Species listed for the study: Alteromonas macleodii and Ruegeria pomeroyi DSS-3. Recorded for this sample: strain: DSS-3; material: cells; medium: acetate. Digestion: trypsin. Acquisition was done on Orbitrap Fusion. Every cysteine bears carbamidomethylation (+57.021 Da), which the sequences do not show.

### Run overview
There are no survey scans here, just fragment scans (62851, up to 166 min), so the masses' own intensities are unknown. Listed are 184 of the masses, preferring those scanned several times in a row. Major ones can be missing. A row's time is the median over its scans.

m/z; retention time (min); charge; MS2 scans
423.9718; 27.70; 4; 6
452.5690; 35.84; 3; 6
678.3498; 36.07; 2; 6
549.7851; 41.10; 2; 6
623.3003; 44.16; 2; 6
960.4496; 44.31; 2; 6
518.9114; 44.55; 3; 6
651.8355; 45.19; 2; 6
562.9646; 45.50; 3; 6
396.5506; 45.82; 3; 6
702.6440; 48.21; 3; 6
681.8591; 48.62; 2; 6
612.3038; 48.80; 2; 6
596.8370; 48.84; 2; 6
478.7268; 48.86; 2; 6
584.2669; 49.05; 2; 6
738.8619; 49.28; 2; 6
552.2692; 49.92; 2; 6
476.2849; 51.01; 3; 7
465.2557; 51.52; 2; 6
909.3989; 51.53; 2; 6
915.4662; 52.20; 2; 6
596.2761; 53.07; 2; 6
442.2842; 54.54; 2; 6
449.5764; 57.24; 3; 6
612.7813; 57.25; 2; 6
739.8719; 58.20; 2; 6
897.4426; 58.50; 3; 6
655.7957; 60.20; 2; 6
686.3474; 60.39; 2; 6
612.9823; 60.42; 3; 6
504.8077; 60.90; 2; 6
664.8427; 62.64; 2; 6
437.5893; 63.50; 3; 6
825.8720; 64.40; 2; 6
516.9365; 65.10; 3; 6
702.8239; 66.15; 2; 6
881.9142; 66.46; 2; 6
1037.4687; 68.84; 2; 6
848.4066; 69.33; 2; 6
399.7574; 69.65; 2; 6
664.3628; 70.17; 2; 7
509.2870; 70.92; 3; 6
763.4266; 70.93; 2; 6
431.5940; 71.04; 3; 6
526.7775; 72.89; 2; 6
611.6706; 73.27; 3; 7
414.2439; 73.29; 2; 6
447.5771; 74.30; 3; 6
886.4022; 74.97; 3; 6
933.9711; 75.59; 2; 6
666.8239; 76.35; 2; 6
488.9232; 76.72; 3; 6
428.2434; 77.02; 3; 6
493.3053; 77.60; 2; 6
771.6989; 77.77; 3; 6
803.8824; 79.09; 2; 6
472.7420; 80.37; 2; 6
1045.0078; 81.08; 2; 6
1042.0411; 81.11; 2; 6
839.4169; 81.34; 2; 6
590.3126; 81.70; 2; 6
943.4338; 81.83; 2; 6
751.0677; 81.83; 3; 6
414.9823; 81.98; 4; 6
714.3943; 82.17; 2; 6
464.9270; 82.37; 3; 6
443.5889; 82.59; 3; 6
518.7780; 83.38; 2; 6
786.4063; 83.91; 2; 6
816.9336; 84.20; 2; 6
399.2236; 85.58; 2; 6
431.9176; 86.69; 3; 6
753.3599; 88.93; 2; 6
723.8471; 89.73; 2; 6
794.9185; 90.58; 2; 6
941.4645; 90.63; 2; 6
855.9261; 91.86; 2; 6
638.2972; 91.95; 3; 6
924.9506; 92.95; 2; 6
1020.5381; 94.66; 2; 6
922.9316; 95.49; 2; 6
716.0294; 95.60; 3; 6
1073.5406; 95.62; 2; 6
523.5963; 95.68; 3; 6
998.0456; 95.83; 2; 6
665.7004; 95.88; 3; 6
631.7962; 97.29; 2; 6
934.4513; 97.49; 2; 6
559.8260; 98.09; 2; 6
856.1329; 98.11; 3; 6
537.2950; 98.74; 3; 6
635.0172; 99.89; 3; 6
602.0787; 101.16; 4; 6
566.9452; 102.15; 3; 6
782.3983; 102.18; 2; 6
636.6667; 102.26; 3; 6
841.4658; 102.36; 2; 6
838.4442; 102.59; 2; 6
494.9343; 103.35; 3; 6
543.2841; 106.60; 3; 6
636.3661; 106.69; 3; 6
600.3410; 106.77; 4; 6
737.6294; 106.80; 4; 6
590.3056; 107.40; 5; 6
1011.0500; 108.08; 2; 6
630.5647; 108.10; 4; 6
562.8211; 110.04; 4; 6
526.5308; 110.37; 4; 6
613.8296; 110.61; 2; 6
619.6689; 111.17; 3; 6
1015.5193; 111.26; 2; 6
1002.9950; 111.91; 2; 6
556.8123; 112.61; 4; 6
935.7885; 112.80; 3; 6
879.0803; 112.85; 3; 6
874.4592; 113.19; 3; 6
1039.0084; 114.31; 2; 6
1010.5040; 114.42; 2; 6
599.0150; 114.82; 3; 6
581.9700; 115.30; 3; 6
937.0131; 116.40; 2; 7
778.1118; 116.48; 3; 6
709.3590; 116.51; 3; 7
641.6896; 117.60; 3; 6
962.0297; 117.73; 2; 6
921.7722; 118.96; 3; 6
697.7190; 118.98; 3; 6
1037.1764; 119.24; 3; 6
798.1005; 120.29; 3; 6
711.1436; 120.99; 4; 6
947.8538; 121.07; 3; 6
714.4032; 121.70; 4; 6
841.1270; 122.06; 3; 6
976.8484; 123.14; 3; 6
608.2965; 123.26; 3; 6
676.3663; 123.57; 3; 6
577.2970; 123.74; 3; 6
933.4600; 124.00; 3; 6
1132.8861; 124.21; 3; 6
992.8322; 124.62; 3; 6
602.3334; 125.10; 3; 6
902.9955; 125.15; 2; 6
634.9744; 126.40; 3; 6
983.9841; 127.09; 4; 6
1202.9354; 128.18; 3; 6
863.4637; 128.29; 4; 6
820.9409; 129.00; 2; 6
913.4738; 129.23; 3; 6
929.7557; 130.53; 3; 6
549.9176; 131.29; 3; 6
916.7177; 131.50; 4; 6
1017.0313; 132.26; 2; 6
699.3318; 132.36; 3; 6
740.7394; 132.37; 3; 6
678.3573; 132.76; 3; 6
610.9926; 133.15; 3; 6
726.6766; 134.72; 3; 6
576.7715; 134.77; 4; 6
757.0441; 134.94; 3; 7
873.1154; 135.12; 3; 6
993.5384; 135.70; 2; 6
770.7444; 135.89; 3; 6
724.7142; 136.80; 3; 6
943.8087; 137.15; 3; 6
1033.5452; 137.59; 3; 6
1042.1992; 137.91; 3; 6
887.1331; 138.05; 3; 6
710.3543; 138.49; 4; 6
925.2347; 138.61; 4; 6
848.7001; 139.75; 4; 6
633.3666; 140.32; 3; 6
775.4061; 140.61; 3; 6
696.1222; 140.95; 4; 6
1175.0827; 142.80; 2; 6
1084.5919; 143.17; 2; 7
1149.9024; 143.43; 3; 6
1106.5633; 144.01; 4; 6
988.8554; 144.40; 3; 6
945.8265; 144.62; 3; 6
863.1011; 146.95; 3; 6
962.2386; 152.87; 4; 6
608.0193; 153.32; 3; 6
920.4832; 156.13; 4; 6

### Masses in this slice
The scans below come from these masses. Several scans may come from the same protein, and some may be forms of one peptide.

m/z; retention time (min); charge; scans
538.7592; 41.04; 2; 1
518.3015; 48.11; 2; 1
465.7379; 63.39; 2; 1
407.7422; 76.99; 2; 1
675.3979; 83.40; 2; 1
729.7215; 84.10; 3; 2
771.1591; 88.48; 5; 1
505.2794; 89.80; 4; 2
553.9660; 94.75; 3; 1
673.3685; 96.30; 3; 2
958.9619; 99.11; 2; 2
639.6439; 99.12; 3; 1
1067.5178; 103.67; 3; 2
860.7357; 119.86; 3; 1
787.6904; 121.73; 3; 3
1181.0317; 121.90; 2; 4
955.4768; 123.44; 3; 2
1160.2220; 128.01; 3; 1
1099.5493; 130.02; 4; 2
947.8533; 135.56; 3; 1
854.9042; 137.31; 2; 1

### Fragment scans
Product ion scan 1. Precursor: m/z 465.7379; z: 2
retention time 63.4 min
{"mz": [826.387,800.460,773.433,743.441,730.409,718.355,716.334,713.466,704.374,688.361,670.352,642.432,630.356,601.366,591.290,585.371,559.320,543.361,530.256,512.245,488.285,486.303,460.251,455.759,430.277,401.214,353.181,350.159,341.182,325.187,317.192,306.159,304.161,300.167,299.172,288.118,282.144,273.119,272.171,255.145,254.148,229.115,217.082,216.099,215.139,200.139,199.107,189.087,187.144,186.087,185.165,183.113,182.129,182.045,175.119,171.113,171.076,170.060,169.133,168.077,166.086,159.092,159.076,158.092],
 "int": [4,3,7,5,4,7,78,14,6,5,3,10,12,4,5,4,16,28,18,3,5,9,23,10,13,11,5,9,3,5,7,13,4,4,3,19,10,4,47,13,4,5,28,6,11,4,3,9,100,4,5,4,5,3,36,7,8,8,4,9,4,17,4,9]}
Matches:
#1 TIWEEPR (almost certain, 99%)
Fragment matches:
158.092,y1-NH3
159.092,imm. W
175.119,y1
187.144,a2
215.139,b2
255.145,y2-NH3
272.171,y2
300.167,int. IW
350.159,y5-NH3(2+)
401.214,b3
512.245,b4-H2O
530.256,b4
716.334,y5
Further peaks fit a co-eluting peptide: QGLAVGLDR, 2+, precursor 464.76. Ions: b2 186.087, b3 299.172, y4 460.251, y5 559.320, y6 630.356, y7 743.441, y8 800.460

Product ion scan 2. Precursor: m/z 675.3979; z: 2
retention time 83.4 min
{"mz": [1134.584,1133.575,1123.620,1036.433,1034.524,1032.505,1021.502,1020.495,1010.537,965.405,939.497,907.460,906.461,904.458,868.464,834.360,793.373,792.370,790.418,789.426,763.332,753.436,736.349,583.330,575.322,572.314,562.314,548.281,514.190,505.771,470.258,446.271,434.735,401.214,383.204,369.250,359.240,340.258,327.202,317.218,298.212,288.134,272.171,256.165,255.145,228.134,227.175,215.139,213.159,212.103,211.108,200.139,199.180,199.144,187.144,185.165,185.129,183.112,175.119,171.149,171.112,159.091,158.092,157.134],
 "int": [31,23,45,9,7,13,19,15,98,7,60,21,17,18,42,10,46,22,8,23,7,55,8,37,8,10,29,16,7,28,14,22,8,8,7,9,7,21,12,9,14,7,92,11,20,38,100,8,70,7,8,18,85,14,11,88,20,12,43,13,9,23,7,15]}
Matches:
#1 LLIAADGIHSALR (almost certain, 99%)
Fragment matches:
157.134,int. IA-CO
158.092,y1-NH3
171.112,int. GI
175.119,y1
185.129,int. IA
199.180,a2
227.175,b2
256.165,int. IAA
298.212,int. LIA
340.258,b3
359.240,y3
369.250,int. LIAA
434.735,y8(2+)
446.271,y4
470.258,y9(2+)
505.771,y10(2+)
562.314,y11(2+)
583.330,y5
753.436,y7
868.464,y8
939.497,y9
1010.537,y10
1123.620,y11

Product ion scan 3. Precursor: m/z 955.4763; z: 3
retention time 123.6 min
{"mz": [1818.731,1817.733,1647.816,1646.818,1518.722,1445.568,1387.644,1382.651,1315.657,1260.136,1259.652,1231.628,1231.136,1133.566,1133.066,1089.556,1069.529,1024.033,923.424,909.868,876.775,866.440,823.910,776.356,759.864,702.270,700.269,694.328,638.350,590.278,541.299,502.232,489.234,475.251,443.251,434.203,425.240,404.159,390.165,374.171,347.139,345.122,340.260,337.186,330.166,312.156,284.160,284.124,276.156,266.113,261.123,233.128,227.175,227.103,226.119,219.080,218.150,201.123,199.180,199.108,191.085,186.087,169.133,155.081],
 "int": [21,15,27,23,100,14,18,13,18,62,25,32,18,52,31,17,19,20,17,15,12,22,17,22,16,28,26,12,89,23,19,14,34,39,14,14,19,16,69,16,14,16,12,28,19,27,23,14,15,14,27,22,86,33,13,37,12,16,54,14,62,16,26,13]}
Matches:
#1 SMQGPVSMTSLVKPQLEQFWDAQEK (highly likely, 90%)
Fragment matches:
191.085,a2
219.080,b2
276.156,y2
284.160,int. PVS
347.139,b3
404.159,b4
475.251,y4
590.278,y5
759.864,y12(2+)
776.356,y6
823.910,y13(2+)
923.424,y7
1024.033,y17(2+)
1089.556,y18(2+)
1133.066,y19(2+)
1133.566,y19(2+) iso1
1231.136,y21(2+)
1231.628,y21(2+) iso1
1518.722,y12
1646.818,y13
1647.816,y13 iso1

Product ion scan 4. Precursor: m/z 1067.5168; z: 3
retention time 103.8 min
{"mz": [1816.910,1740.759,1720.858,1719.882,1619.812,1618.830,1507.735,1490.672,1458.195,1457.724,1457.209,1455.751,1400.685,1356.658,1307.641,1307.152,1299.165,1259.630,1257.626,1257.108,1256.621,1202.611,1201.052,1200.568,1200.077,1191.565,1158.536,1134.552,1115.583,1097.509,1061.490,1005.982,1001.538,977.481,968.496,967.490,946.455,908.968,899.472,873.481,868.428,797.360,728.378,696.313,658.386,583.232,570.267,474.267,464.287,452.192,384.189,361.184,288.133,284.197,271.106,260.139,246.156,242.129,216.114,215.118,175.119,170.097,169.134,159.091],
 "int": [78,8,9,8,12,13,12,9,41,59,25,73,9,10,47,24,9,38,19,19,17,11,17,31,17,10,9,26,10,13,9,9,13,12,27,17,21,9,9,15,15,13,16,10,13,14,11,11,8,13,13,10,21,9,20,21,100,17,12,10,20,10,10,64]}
Matches:
#1 WTGGSVTLMGDAAHPTYPVGSNGASQAILDAR (almost certain, 99%)
Fragment matches:
159.091,imm. W
175.119,y1
246.156,y2
260.139,a2
288.133,b2
361.184,y3
474.267,y4
570.267,b6-H2O
658.386,y6
728.378,y15(2+)
873.481,y8
908.968,y18(2+)
968.496,y19-H2O(2+)
977.481,y19(2+)
1001.538,y10
1097.509,y22-NH3(2+)
1115.583,y11
1134.552,y23(2+)
1158.536,b12-H2O
1191.565,y24-NH3(2+)
1200.077,y24(2+)
1202.611,y12
1256.621,y25(2+)
1259.630,y13
1307.152,y26(2+)
1356.658,y27(2+)
1455.751,y15
1457.209,y30(2+)
1507.735,y31(2+)
1618.830,y16
1719.882,y17
1816.910,y18

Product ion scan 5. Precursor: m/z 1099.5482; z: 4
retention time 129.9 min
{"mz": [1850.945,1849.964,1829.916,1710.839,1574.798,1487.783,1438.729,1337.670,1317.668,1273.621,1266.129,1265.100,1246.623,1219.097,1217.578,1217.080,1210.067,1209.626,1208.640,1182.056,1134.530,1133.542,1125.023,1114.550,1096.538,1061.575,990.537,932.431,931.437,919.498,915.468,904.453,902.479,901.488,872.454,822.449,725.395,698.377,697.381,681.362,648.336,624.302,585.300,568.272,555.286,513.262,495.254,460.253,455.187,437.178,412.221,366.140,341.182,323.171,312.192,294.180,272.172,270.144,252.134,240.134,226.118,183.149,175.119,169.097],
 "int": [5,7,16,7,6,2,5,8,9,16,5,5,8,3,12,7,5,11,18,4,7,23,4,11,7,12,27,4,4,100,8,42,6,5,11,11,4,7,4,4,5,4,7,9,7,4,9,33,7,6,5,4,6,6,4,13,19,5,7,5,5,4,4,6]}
Matches: no reliable match

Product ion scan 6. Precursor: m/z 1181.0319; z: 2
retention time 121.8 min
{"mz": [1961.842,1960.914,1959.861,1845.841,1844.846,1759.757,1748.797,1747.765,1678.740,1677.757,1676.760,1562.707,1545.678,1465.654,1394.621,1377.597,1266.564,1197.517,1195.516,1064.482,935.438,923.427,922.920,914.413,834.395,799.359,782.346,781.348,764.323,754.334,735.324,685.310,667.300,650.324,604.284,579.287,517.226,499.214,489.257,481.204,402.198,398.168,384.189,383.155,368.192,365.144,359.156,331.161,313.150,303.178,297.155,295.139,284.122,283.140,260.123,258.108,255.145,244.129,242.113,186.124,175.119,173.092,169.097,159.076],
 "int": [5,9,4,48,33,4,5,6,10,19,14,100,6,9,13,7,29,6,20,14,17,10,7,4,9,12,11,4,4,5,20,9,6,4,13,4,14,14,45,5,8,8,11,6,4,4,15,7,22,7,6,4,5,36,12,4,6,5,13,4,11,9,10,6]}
Matches:
#1 SATAADPANPAQAMETVMDWQR (almost certain, 99%)
Fragment matches:
159.076,b2
169.097,int. PA
173.092,int. AT
175.119,y1
242.113,b3-H2O
244.129,int. ATA
258.108,int. AAD
260.123,b3
283.140,int. PAN
284.122,int. ADP
297.155,int. PAQ
303.178,y2
313.150,b4-H2O
331.161,b4
359.156,int. TAAD
368.192,int. PAQA
384.189,b5-H2O
398.168,int. DPAN
402.198,b5
489.257,y3
499.214,b6-H2O
517.226,b6
579.287,int. PANPAQ
604.284,y4
667.300,b8-H2O
685.310,b8
735.324,y5
781.348,b9-H2O
799.359,b9
834.395,y6
914.413,y16-NH3(2+)
922.920,y16(2+)
923.427,y16(2+) iso1
935.438,y7
1064.482,y8
1195.516,y9
1266.564,y10
1377.597,y11-NH3
1394.621,y11
1465.654,y12
1545.678,y13-NH3
1562.707,y13
1676.760,y14
1677.757,y14 iso1
1747.765,y15
1844.846,y16
1845.841,y16 iso1
1959.861,y17

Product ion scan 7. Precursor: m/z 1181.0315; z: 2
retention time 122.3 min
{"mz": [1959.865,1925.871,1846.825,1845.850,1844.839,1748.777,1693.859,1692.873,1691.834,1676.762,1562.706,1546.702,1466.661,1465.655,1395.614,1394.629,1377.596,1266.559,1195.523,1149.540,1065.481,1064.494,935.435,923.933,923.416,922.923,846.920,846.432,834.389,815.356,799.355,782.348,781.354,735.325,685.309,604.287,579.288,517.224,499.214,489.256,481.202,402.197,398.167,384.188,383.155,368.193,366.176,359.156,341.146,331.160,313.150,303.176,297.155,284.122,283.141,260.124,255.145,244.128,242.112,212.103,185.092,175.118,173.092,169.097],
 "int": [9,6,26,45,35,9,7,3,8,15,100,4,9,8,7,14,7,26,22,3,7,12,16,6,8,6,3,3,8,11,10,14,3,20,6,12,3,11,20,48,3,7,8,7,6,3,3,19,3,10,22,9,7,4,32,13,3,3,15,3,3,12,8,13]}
The same precursor as scan 6. Shared peaks include scan 6's y10, y11, y12, y13, y14, y16, y16(2+) and y17.
Matches:
#1 SATAADPANPAQAMETVMDWQR (almost certain, 99%)
Fragment matches:
169.097,int. PA
173.092,int. AT
175.118,y1
212.103,int. NP
242.112,b3-H2O
244.128,int. ATA
260.124,b3
283.141,int. PAN
284.122,int. ADP
297.155,int. PAQ
303.176,y2
313.150,b4-H2O
331.160,b4
359.156,int. TAAD
368.193,int. PAQA
384.188,b5-H2O
398.167,int. DPAN
402.197,b5
489.256,y3
499.214,b6-H2O
517.224,b6
579.288,int. PANPAQ
604.287,y4
685.309,b8
735.325,y5
781.354,b9-H2O
799.355,b9
834.389,y6
922.923,y16(2+)
935.435,y7
1195.523,y9
1266.559,y10
1377.596,y11-NH3
1394.629,y11
1465.655,y12
1466.661,y12 iso1
1562.706,y13
1676.762,y14
1844.839,y16
1845.850,y16 iso1
1959.865,y17

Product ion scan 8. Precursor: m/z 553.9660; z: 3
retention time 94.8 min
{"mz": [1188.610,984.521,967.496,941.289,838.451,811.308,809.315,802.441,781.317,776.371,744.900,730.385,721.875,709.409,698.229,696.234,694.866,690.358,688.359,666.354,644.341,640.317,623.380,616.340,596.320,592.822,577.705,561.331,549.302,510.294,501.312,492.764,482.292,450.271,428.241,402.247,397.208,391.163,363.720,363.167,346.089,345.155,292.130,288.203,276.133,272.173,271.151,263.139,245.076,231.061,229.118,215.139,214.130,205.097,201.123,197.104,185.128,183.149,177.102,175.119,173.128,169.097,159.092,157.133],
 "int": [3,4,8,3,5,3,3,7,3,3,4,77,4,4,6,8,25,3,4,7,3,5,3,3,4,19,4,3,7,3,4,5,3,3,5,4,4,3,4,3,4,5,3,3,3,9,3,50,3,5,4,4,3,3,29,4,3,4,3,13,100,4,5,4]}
Matches:
#1 SIAGFSIEELNARPR (almost certain, 99%)
Fragment matches:
157.133,int. IA-CO
173.128,a2
175.119,y1
177.102,int. GF-CO
185.128,int. IA
201.123,b2
205.097,int. GF
272.173,y2
276.133,int. AGF
292.130,int. GFS
363.167,int. AGFS
363.720,y6(2+)
428.241,y7(2+)
492.764,y8(2+)
549.302,y9(2+)
592.822,y10(2+)
596.320,y5-NH3
666.354,y11(2+)
694.866,b13(2+)
709.409,y6-NH3
721.875,y13-NH3(2+)
730.385,y13(2+)
838.451,y7-NH3
967.496,y8-NH3
984.521,y8

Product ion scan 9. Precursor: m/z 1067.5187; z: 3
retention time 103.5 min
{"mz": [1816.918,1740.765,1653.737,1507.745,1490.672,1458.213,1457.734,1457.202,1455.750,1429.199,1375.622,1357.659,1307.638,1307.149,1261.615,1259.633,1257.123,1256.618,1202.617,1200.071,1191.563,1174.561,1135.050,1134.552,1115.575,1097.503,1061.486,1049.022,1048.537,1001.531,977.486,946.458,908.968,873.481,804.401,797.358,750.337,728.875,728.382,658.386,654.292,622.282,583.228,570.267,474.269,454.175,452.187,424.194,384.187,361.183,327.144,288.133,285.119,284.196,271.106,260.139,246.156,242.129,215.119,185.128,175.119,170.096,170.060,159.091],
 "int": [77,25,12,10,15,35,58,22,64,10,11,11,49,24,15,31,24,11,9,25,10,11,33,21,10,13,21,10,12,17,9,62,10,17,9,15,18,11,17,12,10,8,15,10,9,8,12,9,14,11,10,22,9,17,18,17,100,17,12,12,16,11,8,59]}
Same precursor as scan 4 and at about the same time. Shared peaks include scan 4's y18(2+), y19(2+), y23(2+), y24(2+), y25(2+), y26(2+), y30(2+) and y31(2+).
Matches:
#1 WTGGSVTLMGDAAHPTYPVGSNGASQAILDAR (almost certain, 99%)
Fragment matches:
159.091,imm. W
175.119,y1
185.128,int. AI
246.156,y2
260.139,a2
288.133,b2
327.144,b3-H2O
361.183,y3
474.269,y4
570.267,b6-H2O
658.386,y6
728.382,y15(2+)
873.481,y8
908.968,y18(2+)
977.486,y19(2+)
1001.531,y10
1048.537,y21(2+)
1115.575,y11
1134.552,y23(2+)
1135.050,y23(2+) iso1
1191.563,y24-NH3(2+)
1200.071,y24(2+)
1202.617,y12
1256.618,y25(2+)
1257.123,y25(2+) iso1
1259.633,y13
1307.149,y26(2+)
1455.750,y15
1457.202,y30(2+)
1507.745,y31(2+)
1816.918,y18

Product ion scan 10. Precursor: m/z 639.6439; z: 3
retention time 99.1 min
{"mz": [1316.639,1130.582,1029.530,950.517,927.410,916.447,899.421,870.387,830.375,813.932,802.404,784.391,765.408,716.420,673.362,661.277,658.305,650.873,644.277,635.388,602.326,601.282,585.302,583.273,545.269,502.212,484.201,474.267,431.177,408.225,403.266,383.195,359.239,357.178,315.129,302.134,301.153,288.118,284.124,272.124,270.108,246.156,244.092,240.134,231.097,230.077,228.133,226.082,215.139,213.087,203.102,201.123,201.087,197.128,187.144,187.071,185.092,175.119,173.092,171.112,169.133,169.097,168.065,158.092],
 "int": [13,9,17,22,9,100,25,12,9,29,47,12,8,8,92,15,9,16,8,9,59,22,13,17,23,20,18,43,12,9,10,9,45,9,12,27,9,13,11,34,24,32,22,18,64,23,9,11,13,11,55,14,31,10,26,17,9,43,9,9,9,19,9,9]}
Matches:
#1 TEAEAVGETLNEAQDLAR (almost certain, 99%)
Fragment matches:
158.092,y1-NH3
171.112,int. AV
173.092,int. EA-CO
175.119,y1
187.071,int. GE
187.144,int. TL-CO
197.128,int. TL-H2O
201.087,int. EA
203.102,a2
213.087,b2-H2O
215.139,int. TL
226.082,int. NE-H2O
228.133,int. LN
231.097,b2
244.092,int. NE
246.156,y2
270.108,int. GET-H2O
272.124,int. AEA
284.124,b3-H2O
288.118,int. GET
302.134,b3
315.129,int. NEA
357.178,int. LNE
359.239,y3
431.177,b4
474.267,y4
484.201,b5-H2O
502.212,b5
583.273,b6-H2O
585.302,y5-NH3
601.282,b6
602.326,y5
658.305,b7
673.362,y6
784.391,y7-H2O
802.404,y7
870.387,b9-H2O
899.421,y8-NH3
916.447,y8
1029.530,y9
1130.582,y10
1316.639,y12

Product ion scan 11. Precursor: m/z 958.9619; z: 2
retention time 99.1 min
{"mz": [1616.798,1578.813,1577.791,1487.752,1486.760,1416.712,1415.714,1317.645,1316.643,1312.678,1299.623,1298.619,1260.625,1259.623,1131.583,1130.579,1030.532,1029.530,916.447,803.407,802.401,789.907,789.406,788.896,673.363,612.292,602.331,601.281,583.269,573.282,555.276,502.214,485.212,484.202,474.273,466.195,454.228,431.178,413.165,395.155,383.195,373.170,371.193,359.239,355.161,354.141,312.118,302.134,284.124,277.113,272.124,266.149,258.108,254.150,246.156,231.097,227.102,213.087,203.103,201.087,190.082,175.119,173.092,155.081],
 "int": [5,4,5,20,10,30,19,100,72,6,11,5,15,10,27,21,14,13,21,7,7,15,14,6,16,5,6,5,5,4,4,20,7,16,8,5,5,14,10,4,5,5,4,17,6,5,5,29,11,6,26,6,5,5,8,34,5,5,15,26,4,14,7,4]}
The same neutral mass as scan 10, at another charge and at about the same time. Shared peaks include that scan's y3, y5, y6, y7, y8, y9, y10 and y12.
Matches:
#1 TEAEAVGETLNEAQDLAR (almost certain, 99%)
Fragment matches:
173.092,int. EA-CO
175.119,y1
201.087,int. EA
203.103,a2
213.087,b2-H2O
231.097,b2
246.156,y2
272.124,int. AEA
284.124,b3-H2O
302.134,b3
359.239,y3
371.193,int. AEAV
413.165,b4-H2O
431.178,b4
484.202,b5-H2O
502.214,b5
583.269,b6-H2O
601.281,b6
602.331,y5
673.363,y6
802.401,y7
803.407,y7 iso1
916.447,y8
1029.530,y9
1030.532,y9 iso1
1130.579,y10
1131.583,y10 iso1
1259.623,y11
1299.623,y12-NH3
1316.643,y12
1317.645,y12 iso1
1415.714,y13
1416.712,y13 iso1
1486.760,y14

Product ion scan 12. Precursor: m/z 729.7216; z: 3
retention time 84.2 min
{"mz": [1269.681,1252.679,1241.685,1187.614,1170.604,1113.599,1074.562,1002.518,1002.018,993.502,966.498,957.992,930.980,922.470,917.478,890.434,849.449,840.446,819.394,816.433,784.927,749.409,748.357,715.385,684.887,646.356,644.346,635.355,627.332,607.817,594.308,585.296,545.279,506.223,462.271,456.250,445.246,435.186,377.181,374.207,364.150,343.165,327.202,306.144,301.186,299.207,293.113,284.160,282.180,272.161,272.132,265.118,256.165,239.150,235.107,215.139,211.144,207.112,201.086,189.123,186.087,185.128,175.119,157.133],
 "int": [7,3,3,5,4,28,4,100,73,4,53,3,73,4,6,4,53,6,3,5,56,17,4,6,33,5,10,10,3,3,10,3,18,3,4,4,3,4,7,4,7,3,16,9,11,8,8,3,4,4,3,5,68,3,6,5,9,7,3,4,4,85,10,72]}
Matches:
#1 ALAAYEAEVRPVTTAVGQANR (almost certain, 99%)
Fragment matches:
157.133,a2
175.119,y1
185.128,b2
186.087,int. GQ
201.086,int. EA
207.112,int. AY-CO
235.107,int. AY
256.165,b3
265.118,int. YE-CO
272.132,y2-NH3
293.113,int. YE
299.207,a4
306.144,int. AAY
327.202,b4
364.150,int. AYE
435.186,int. AAYE
545.279,y5
635.355,y12(2+)
644.346,y6
684.887,y13(2+)
715.385,y7
749.409,y14(2+)
784.927,y15(2+)
816.433,y8
819.394,b8
840.446,y16-H2O(2+)
849.449,y16(2+)
917.478,y9
922.470,y17-NH3(2+)
930.980,y17(2+)
957.992,y18-NH3(2+)
966.498,y18(2+)
993.502,y19-NH3(2+)
1002.018,y19(2+)
1074.562,b10
1113.599,y11
Further peaks fit a co-eluting peptide: SAIIAVTREDGGVIG, 2+, precursor 729.40. Ions: y2 189.123, b3 272.161, y10 1002.518, b12 1170.604, b13 1269.681

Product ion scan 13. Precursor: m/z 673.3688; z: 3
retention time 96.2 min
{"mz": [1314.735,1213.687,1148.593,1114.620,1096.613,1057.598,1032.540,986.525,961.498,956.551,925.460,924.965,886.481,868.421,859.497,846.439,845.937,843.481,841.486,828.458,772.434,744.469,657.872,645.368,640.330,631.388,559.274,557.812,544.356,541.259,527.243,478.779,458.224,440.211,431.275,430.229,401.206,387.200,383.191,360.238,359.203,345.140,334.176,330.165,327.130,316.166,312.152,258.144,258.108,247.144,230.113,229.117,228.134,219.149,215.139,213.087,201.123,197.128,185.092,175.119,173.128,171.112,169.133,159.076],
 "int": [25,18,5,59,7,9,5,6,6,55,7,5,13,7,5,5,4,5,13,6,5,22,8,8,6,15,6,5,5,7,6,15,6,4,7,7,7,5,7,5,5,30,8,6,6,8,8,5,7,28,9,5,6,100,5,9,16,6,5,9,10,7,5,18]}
Matches:
#1 TGVTAILPHPGNVFADRPR (about even, 60%)
Fragment matches:
159.076,b2
175.119,y1
258.144,b3
430.229,b5

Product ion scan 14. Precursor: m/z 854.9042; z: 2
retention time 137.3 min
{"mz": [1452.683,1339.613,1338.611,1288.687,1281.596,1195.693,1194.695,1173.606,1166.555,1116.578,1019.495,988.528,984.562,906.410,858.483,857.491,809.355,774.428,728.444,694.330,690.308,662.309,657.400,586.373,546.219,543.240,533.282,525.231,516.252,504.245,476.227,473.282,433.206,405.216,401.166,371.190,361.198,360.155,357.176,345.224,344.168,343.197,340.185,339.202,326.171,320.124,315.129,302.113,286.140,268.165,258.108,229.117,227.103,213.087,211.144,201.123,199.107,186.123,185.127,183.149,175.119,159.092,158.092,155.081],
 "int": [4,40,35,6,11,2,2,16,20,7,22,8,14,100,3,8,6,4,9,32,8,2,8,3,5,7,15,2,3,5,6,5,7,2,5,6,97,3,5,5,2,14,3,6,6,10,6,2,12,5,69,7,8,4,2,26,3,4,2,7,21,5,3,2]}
Matches:
#1 AADIGDFLPDFADWR (almost certain, 99%)
Fragment matches:
158.092,y1-NH3
159.092,imm. W
175.119,y1
183.149,int. LP-CO
201.123,int. DI-CO
211.144,int. LP
213.087,int. PD
229.117,int. DI
258.108,b3
286.140,int. DIG
302.113,int. DW
320.124,int. GDF
326.171,int. LPD
343.197,a4
344.168,y2-NH3
357.176,int. ADIG
360.155,int. PDF
361.198,y2
371.190,b4
401.166,int. DIGD
433.206,int. IGDF
476.227,y3
525.231,b6-H2O
543.240,b6
546.219,int. PDFAD
690.308,b7
694.330,y5
809.355,y6
906.410,y7
1019.495,y8
1166.555,y9
1281.596,y10
1338.611,y11
1339.613,y11 iso1
Further peaks fit a co-eluting peptide: GNNSAENALYSGTLGGAMEAALQGLR, 3+, precursor 855.75. Ions: y3 345.224, y4 473.282, y6 657.400, y7 728.444, y9 988.528, y11 1116.578, y12 1173.606

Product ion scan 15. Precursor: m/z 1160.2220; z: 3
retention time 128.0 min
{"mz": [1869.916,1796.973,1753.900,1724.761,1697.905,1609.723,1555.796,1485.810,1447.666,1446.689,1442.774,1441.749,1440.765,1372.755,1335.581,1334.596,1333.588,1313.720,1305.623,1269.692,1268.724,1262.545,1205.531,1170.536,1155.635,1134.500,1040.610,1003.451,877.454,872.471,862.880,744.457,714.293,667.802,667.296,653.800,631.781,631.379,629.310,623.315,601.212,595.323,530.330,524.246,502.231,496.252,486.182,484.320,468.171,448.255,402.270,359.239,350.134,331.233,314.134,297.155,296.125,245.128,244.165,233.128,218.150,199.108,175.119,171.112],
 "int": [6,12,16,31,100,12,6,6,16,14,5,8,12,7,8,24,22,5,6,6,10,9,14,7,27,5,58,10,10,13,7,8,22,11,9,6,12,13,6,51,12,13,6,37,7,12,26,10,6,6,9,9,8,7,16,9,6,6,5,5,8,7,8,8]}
Matches: unassigned

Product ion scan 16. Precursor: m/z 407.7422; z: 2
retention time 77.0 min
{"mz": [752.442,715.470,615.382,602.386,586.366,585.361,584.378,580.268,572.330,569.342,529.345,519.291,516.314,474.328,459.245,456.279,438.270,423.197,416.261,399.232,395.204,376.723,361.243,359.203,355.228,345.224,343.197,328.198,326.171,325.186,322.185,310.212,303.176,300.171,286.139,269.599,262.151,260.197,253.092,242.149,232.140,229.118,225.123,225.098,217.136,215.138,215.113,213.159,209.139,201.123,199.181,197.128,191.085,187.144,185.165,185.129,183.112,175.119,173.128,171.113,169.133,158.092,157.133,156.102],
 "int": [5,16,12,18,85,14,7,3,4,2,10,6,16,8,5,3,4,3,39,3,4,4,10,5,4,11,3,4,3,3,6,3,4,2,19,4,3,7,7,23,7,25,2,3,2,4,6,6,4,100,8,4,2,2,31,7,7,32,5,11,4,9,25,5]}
Matches:
#1 DLGLAIGR (almost certain, 99%)
Fragment matches:
158.092,y1-NH3
171.113,int. LG
175.119,y1
201.123,a2
215.113,y2-NH3
229.118,b2
232.140,y2
286.139,b3
328.198,y3-NH3
345.224,y3
399.232,parent-NH3(2+)
416.261,y4
529.345,y5
569.342,y6-NH3
586.366,y6
Further peaks fit a co-eluting peptide: ALGIDHVVLER, 3+, precursor 407.90. Ions: b2 185.129, b3 242.149, y4 516.314, y5 615.382, y6 752.442

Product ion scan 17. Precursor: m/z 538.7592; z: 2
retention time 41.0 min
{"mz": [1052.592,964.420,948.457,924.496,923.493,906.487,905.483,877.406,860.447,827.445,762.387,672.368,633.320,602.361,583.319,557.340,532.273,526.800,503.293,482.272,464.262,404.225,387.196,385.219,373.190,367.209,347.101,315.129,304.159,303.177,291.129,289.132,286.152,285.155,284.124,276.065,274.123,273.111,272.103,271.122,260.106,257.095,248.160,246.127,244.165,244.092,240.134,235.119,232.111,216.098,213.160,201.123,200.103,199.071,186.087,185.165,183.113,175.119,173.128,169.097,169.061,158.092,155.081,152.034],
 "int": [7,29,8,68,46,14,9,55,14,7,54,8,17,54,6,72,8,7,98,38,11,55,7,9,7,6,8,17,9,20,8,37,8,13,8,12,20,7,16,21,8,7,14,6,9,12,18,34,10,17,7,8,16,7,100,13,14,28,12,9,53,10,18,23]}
Matches:
#1 AGADCVVTGAR (almost certain, 99%)
Fragment matches:
158.092,y1-NH3
175.119,y1
200.103,b3
244.092,int. GAD
286.152,y3-NH3
303.177,y3
315.129,b4
347.101,int. ADC
373.190,y7-NH3(2+)
387.196,y4-NH3
404.225,y4
503.293,y5
602.361,y6
762.387,y7
948.457,y9

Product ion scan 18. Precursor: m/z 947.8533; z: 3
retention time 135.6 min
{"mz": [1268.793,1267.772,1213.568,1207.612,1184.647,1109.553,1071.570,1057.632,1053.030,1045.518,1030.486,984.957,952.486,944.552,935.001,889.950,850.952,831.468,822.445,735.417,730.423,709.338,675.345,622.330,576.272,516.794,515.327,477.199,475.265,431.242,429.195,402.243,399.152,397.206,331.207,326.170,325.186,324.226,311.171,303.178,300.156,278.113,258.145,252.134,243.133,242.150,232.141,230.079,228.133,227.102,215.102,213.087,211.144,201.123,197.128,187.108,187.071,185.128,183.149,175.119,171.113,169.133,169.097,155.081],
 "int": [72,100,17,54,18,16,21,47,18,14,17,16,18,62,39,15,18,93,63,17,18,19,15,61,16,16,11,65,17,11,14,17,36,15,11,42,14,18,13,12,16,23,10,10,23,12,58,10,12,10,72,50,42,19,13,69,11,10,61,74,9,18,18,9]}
Matches:
#1 FAGATQVQELGEIETPILLTNTLAVGR (almost certain, 99%)
Fragment matches:
175.119,y1
228.133,int. AVG
232.141,y2
300.156,int. ELG
324.226,int. PIL
331.207,y3
402.243,y4
429.195,int. ELGE
515.327,y5
576.272,b6
675.345,b7
730.423,y7
831.468,y8
944.552,y9
1045.518,b10
1057.632,y10
1213.568,b12-H2O
1267.772,y12

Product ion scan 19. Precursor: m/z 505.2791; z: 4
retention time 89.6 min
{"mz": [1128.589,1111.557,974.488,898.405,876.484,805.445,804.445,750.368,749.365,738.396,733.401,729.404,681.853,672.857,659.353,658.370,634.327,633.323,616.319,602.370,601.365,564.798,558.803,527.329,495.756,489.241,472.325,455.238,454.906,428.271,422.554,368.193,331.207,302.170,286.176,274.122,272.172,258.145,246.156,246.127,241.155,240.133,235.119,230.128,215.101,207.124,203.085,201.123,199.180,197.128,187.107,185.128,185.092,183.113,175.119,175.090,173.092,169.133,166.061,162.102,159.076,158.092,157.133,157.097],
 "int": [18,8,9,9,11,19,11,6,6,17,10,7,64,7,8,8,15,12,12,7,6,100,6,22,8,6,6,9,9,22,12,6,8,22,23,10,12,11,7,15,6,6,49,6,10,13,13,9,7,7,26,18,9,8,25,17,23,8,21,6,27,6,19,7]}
Matches:
#1 TGVTAILPHPGNVFADRPR (almost certain, 99%)
Fragment matches:
158.092,y1-NH3
159.076,b2
175.119,y1
240.133,b3-H2O
258.145,b3
272.172,y2
286.176,int. TAI
368.193,int. PGNV
422.554,y11(3+)
428.271,y3
454.906,y12(3+)
455.238,y12(3+) iso1
564.798,y10(2+)
633.323,y11(2+)
681.853,y12(2+)
729.404,b15-H2O(2+)
738.396,b15(2+)
1111.557,y10-NH3
1128.589,y10

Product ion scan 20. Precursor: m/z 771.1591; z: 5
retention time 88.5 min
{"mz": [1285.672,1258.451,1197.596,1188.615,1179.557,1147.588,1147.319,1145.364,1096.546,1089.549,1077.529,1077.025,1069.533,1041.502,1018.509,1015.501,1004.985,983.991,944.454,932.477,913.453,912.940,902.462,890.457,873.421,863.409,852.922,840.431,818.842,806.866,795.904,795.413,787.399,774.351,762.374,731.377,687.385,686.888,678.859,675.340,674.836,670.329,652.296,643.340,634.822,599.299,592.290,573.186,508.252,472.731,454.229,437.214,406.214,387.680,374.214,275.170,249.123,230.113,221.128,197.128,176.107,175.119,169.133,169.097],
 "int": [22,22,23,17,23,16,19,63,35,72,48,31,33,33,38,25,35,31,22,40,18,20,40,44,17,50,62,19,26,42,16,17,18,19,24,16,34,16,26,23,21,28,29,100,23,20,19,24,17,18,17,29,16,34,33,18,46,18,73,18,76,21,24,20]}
Matches: none found
Part of the spectrum fits: ADAPVAQAQVWMGAK, 2+, precursor 771.89. Ions: y3 275.170, y4 406.214, b5 454.229, y5 592.290, y8 890.457, y9 1018.509, y10 1089.549, y11 1188.615, y12 1285.672

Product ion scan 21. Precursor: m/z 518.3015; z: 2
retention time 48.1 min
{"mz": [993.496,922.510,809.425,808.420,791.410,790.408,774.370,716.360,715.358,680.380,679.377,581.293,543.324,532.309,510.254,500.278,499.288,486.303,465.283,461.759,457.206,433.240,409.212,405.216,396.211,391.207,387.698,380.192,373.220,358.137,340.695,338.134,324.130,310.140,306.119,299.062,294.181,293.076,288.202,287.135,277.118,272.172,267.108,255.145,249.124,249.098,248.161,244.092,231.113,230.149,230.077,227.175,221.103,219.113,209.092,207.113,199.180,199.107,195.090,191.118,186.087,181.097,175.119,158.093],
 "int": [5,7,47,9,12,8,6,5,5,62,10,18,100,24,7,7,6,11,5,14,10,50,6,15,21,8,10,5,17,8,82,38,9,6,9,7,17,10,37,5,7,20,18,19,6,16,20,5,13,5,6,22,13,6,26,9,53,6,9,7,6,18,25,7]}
Matches:
#1 LLEHGITPR (almost certain, 99%)
Fragment matches:
158.093,y1-NH3
175.119,y1
181.097,int. TP-H2O
199.107,int. TP
199.180,a2
227.175,b2
249.098,int. EH-H2O
255.145,y2-NH3
267.108,int. EH
272.172,y2
306.119,int. EHG-H2O
324.130,int. EHG
340.695,y6(2+)
373.220,y3
380.192,int. LEH
396.211,y7-H2O(2+)
405.216,y7(2+)
461.759,y8(2+)
486.303,y4
543.324,y5
680.380,y6
791.410,y7-H2O
809.425,y7
922.510,y8

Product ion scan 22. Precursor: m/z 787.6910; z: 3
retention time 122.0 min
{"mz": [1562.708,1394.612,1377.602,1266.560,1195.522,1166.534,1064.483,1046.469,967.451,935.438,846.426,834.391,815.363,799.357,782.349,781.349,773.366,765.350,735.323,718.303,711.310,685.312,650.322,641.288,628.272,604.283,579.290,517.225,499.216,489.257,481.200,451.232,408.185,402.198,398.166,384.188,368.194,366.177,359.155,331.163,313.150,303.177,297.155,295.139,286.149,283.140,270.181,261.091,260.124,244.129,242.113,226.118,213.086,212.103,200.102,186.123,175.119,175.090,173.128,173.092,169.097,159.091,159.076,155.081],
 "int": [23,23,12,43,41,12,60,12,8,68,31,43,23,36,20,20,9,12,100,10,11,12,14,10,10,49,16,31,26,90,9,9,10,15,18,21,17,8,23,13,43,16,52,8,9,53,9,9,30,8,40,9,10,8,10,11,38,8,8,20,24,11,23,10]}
Same neutral mass as scan 6, at another charge and at about the same time. The peaks in common include that scan's y5, y6, y7, y8, y9, y10, y11 and y13.
Matches:
#1 SATAADPANPAQAMETVMDWQR (almost certain, 99%)
Fragment matches:
155.081,int. AT-H2O
159.076,b2
159.091,imm. W
169.097,int. PA
173.092,int. AT
175.119,y1
200.102,int. AQ
212.103,int. NP
213.086,int. DP
226.118,int. ATA-H2O
242.113,b3-H2O
244.129,int. ATA
260.124,b3
261.091,int. ME
283.140,int. PAN
286.149,y2-NH3
297.155,int. PAQ
303.177,y2
313.150,b4-H2O
331.163,b4
359.155,int. TAAD
368.194,int. PAQA
384.188,b5-H2O
398.166,int. DPAN
402.198,b5
451.232,int. PANPA
489.257,y3
499.216,b6-H2O
517.225,b6
579.290,int. PANPAQ
604.283,y4
628.272,int. PAQAME
685.312,b8
718.303,y5-NH3
735.323,y5
781.349,b9-H2O
782.349,b9-H2O iso1
799.357,b9
834.391,y6
935.438,y7
967.451,b11
1046.469,y8-H2O
1064.483,y8
1166.534,b13
1195.522,y9
1266.560,y10
1377.602,y11-NH3
1394.612,y11
1562.708,y13

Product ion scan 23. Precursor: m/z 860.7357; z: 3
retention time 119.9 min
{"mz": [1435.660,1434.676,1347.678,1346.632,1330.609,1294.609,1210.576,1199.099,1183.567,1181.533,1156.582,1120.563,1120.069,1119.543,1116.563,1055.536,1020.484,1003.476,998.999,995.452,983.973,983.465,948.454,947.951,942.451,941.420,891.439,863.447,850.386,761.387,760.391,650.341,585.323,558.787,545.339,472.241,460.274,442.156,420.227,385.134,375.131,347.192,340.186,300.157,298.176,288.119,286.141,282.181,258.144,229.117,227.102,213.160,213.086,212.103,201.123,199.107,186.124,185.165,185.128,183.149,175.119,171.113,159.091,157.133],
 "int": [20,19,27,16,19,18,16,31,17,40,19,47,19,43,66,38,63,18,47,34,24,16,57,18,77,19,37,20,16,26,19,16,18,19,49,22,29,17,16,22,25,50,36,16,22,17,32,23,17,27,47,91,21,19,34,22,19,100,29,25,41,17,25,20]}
Matches:
#1 LVSYPISEPDGDGMVEMNWIAEK (highly likely, 90%)
Fragment matches:
159.091,imm. W
185.165,a2
213.160,b2
258.144,y2-H2O
282.181,b3-H2O
298.176,int. PIS
347.192,y3
375.131,int. EMN
385.134,int. PDGD
442.156,int. PDGDG
460.274,y4
760.391,y6
891.439,y7
1020.484,y8
1119.543,y9
1330.609,b13

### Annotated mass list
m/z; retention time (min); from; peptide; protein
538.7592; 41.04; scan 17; AGADCVVTGAR; Monooxygenase family protein (Q5LWR0)
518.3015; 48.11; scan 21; LLEHGITPR; Monooxygenase family protein (Q5LWR0)
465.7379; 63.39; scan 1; TIWEEPR; Monooxygenase family protein (Q5LWR0)
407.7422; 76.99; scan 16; DLGLAIGR; Peptidase, T4 family (Q5LNR8)
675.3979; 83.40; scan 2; LLIAADGIHSALR; Monooxygenase family protein (Q5LWR0)
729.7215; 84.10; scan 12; ALAAYEAEVRPVTTAVGQANR; Monooxygenase family protein (Q5LWR0)
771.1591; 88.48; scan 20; unknown; -
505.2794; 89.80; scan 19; TGVTAILPHPGNVFADRPR; Peptidase, T4 family (Q5LNR8)
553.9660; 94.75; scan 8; SIAGFSIEELNARPR; Monooxygenase family protein (Q5LWR0)
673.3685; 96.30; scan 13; TGVTAILPHPGNVFADRPR (uncertain); Peptidase, T4 family (Q5LNR8), if the peptide is right
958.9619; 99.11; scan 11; TEAEAVGETLNEAQDLAR; Phasin domain-containing protein (Q5LWD0)
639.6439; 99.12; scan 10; TEAEAVGETLNEAQDLAR; Phasin domain-containing protein (Q5LWD0)
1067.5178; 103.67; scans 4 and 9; WTGGSVTLMGDAAHPTYPVGSNGASQAILDAR; Monooxygenase family protein (Q5LWR0)
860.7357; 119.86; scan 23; LVSYPISEPDGDGMVEMNWIAEK; Monooxygenase family protein (Q5LWR0)
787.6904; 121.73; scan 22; SATAADPANPAQAMETVMDWQR; Phasin domain-containing protein (Q5LWD0)
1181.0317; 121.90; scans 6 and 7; SATAADPANPAQAMETVMDWQR; Phasin domain-containing protein (Q5LWD0)
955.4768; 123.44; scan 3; SMQGPVSMTSLVKPQLEQFWDAQEK; Phasin domain-containing protein (Q5LWD0)
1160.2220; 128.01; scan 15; unknown; -
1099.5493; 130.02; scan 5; unknown; -
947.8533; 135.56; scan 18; FAGATQVQELGEIETPILLTNTLAVGR; Peptidase, T4 family (Q5LNR8)
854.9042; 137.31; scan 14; AADIGDFLPDFADWR; Monooxygenase family protein (Q5LWR0)

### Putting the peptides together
- Scans 1, 2, 4, 8, 9, 12, 14, 17, 21 and 23: 9 peptides of Monooxygenase family protein (SPO0105, Q5LWR0). These scans cover residues 80-86, 116-126, 151-163, 206-228, 244-258, 288-319, 325-354 and 395-409 of its 419 residues.
- Scans 3, 6, 7, 10, 11 and 22: 3 peptides of Phasin domain-containing protein (SPO0412, Q5LWD0). These scans cover residues 26-50, 79-100 and 127-144 of its 155 residues.
- Scans 16, 18 and 19: 3 peptides of Peptidase, T4 family (SPO3135, Q5LNR8). These scans cover residues 6-13, 43-61 and 73-99 of its 320 residues. Scan 13 may belong here too.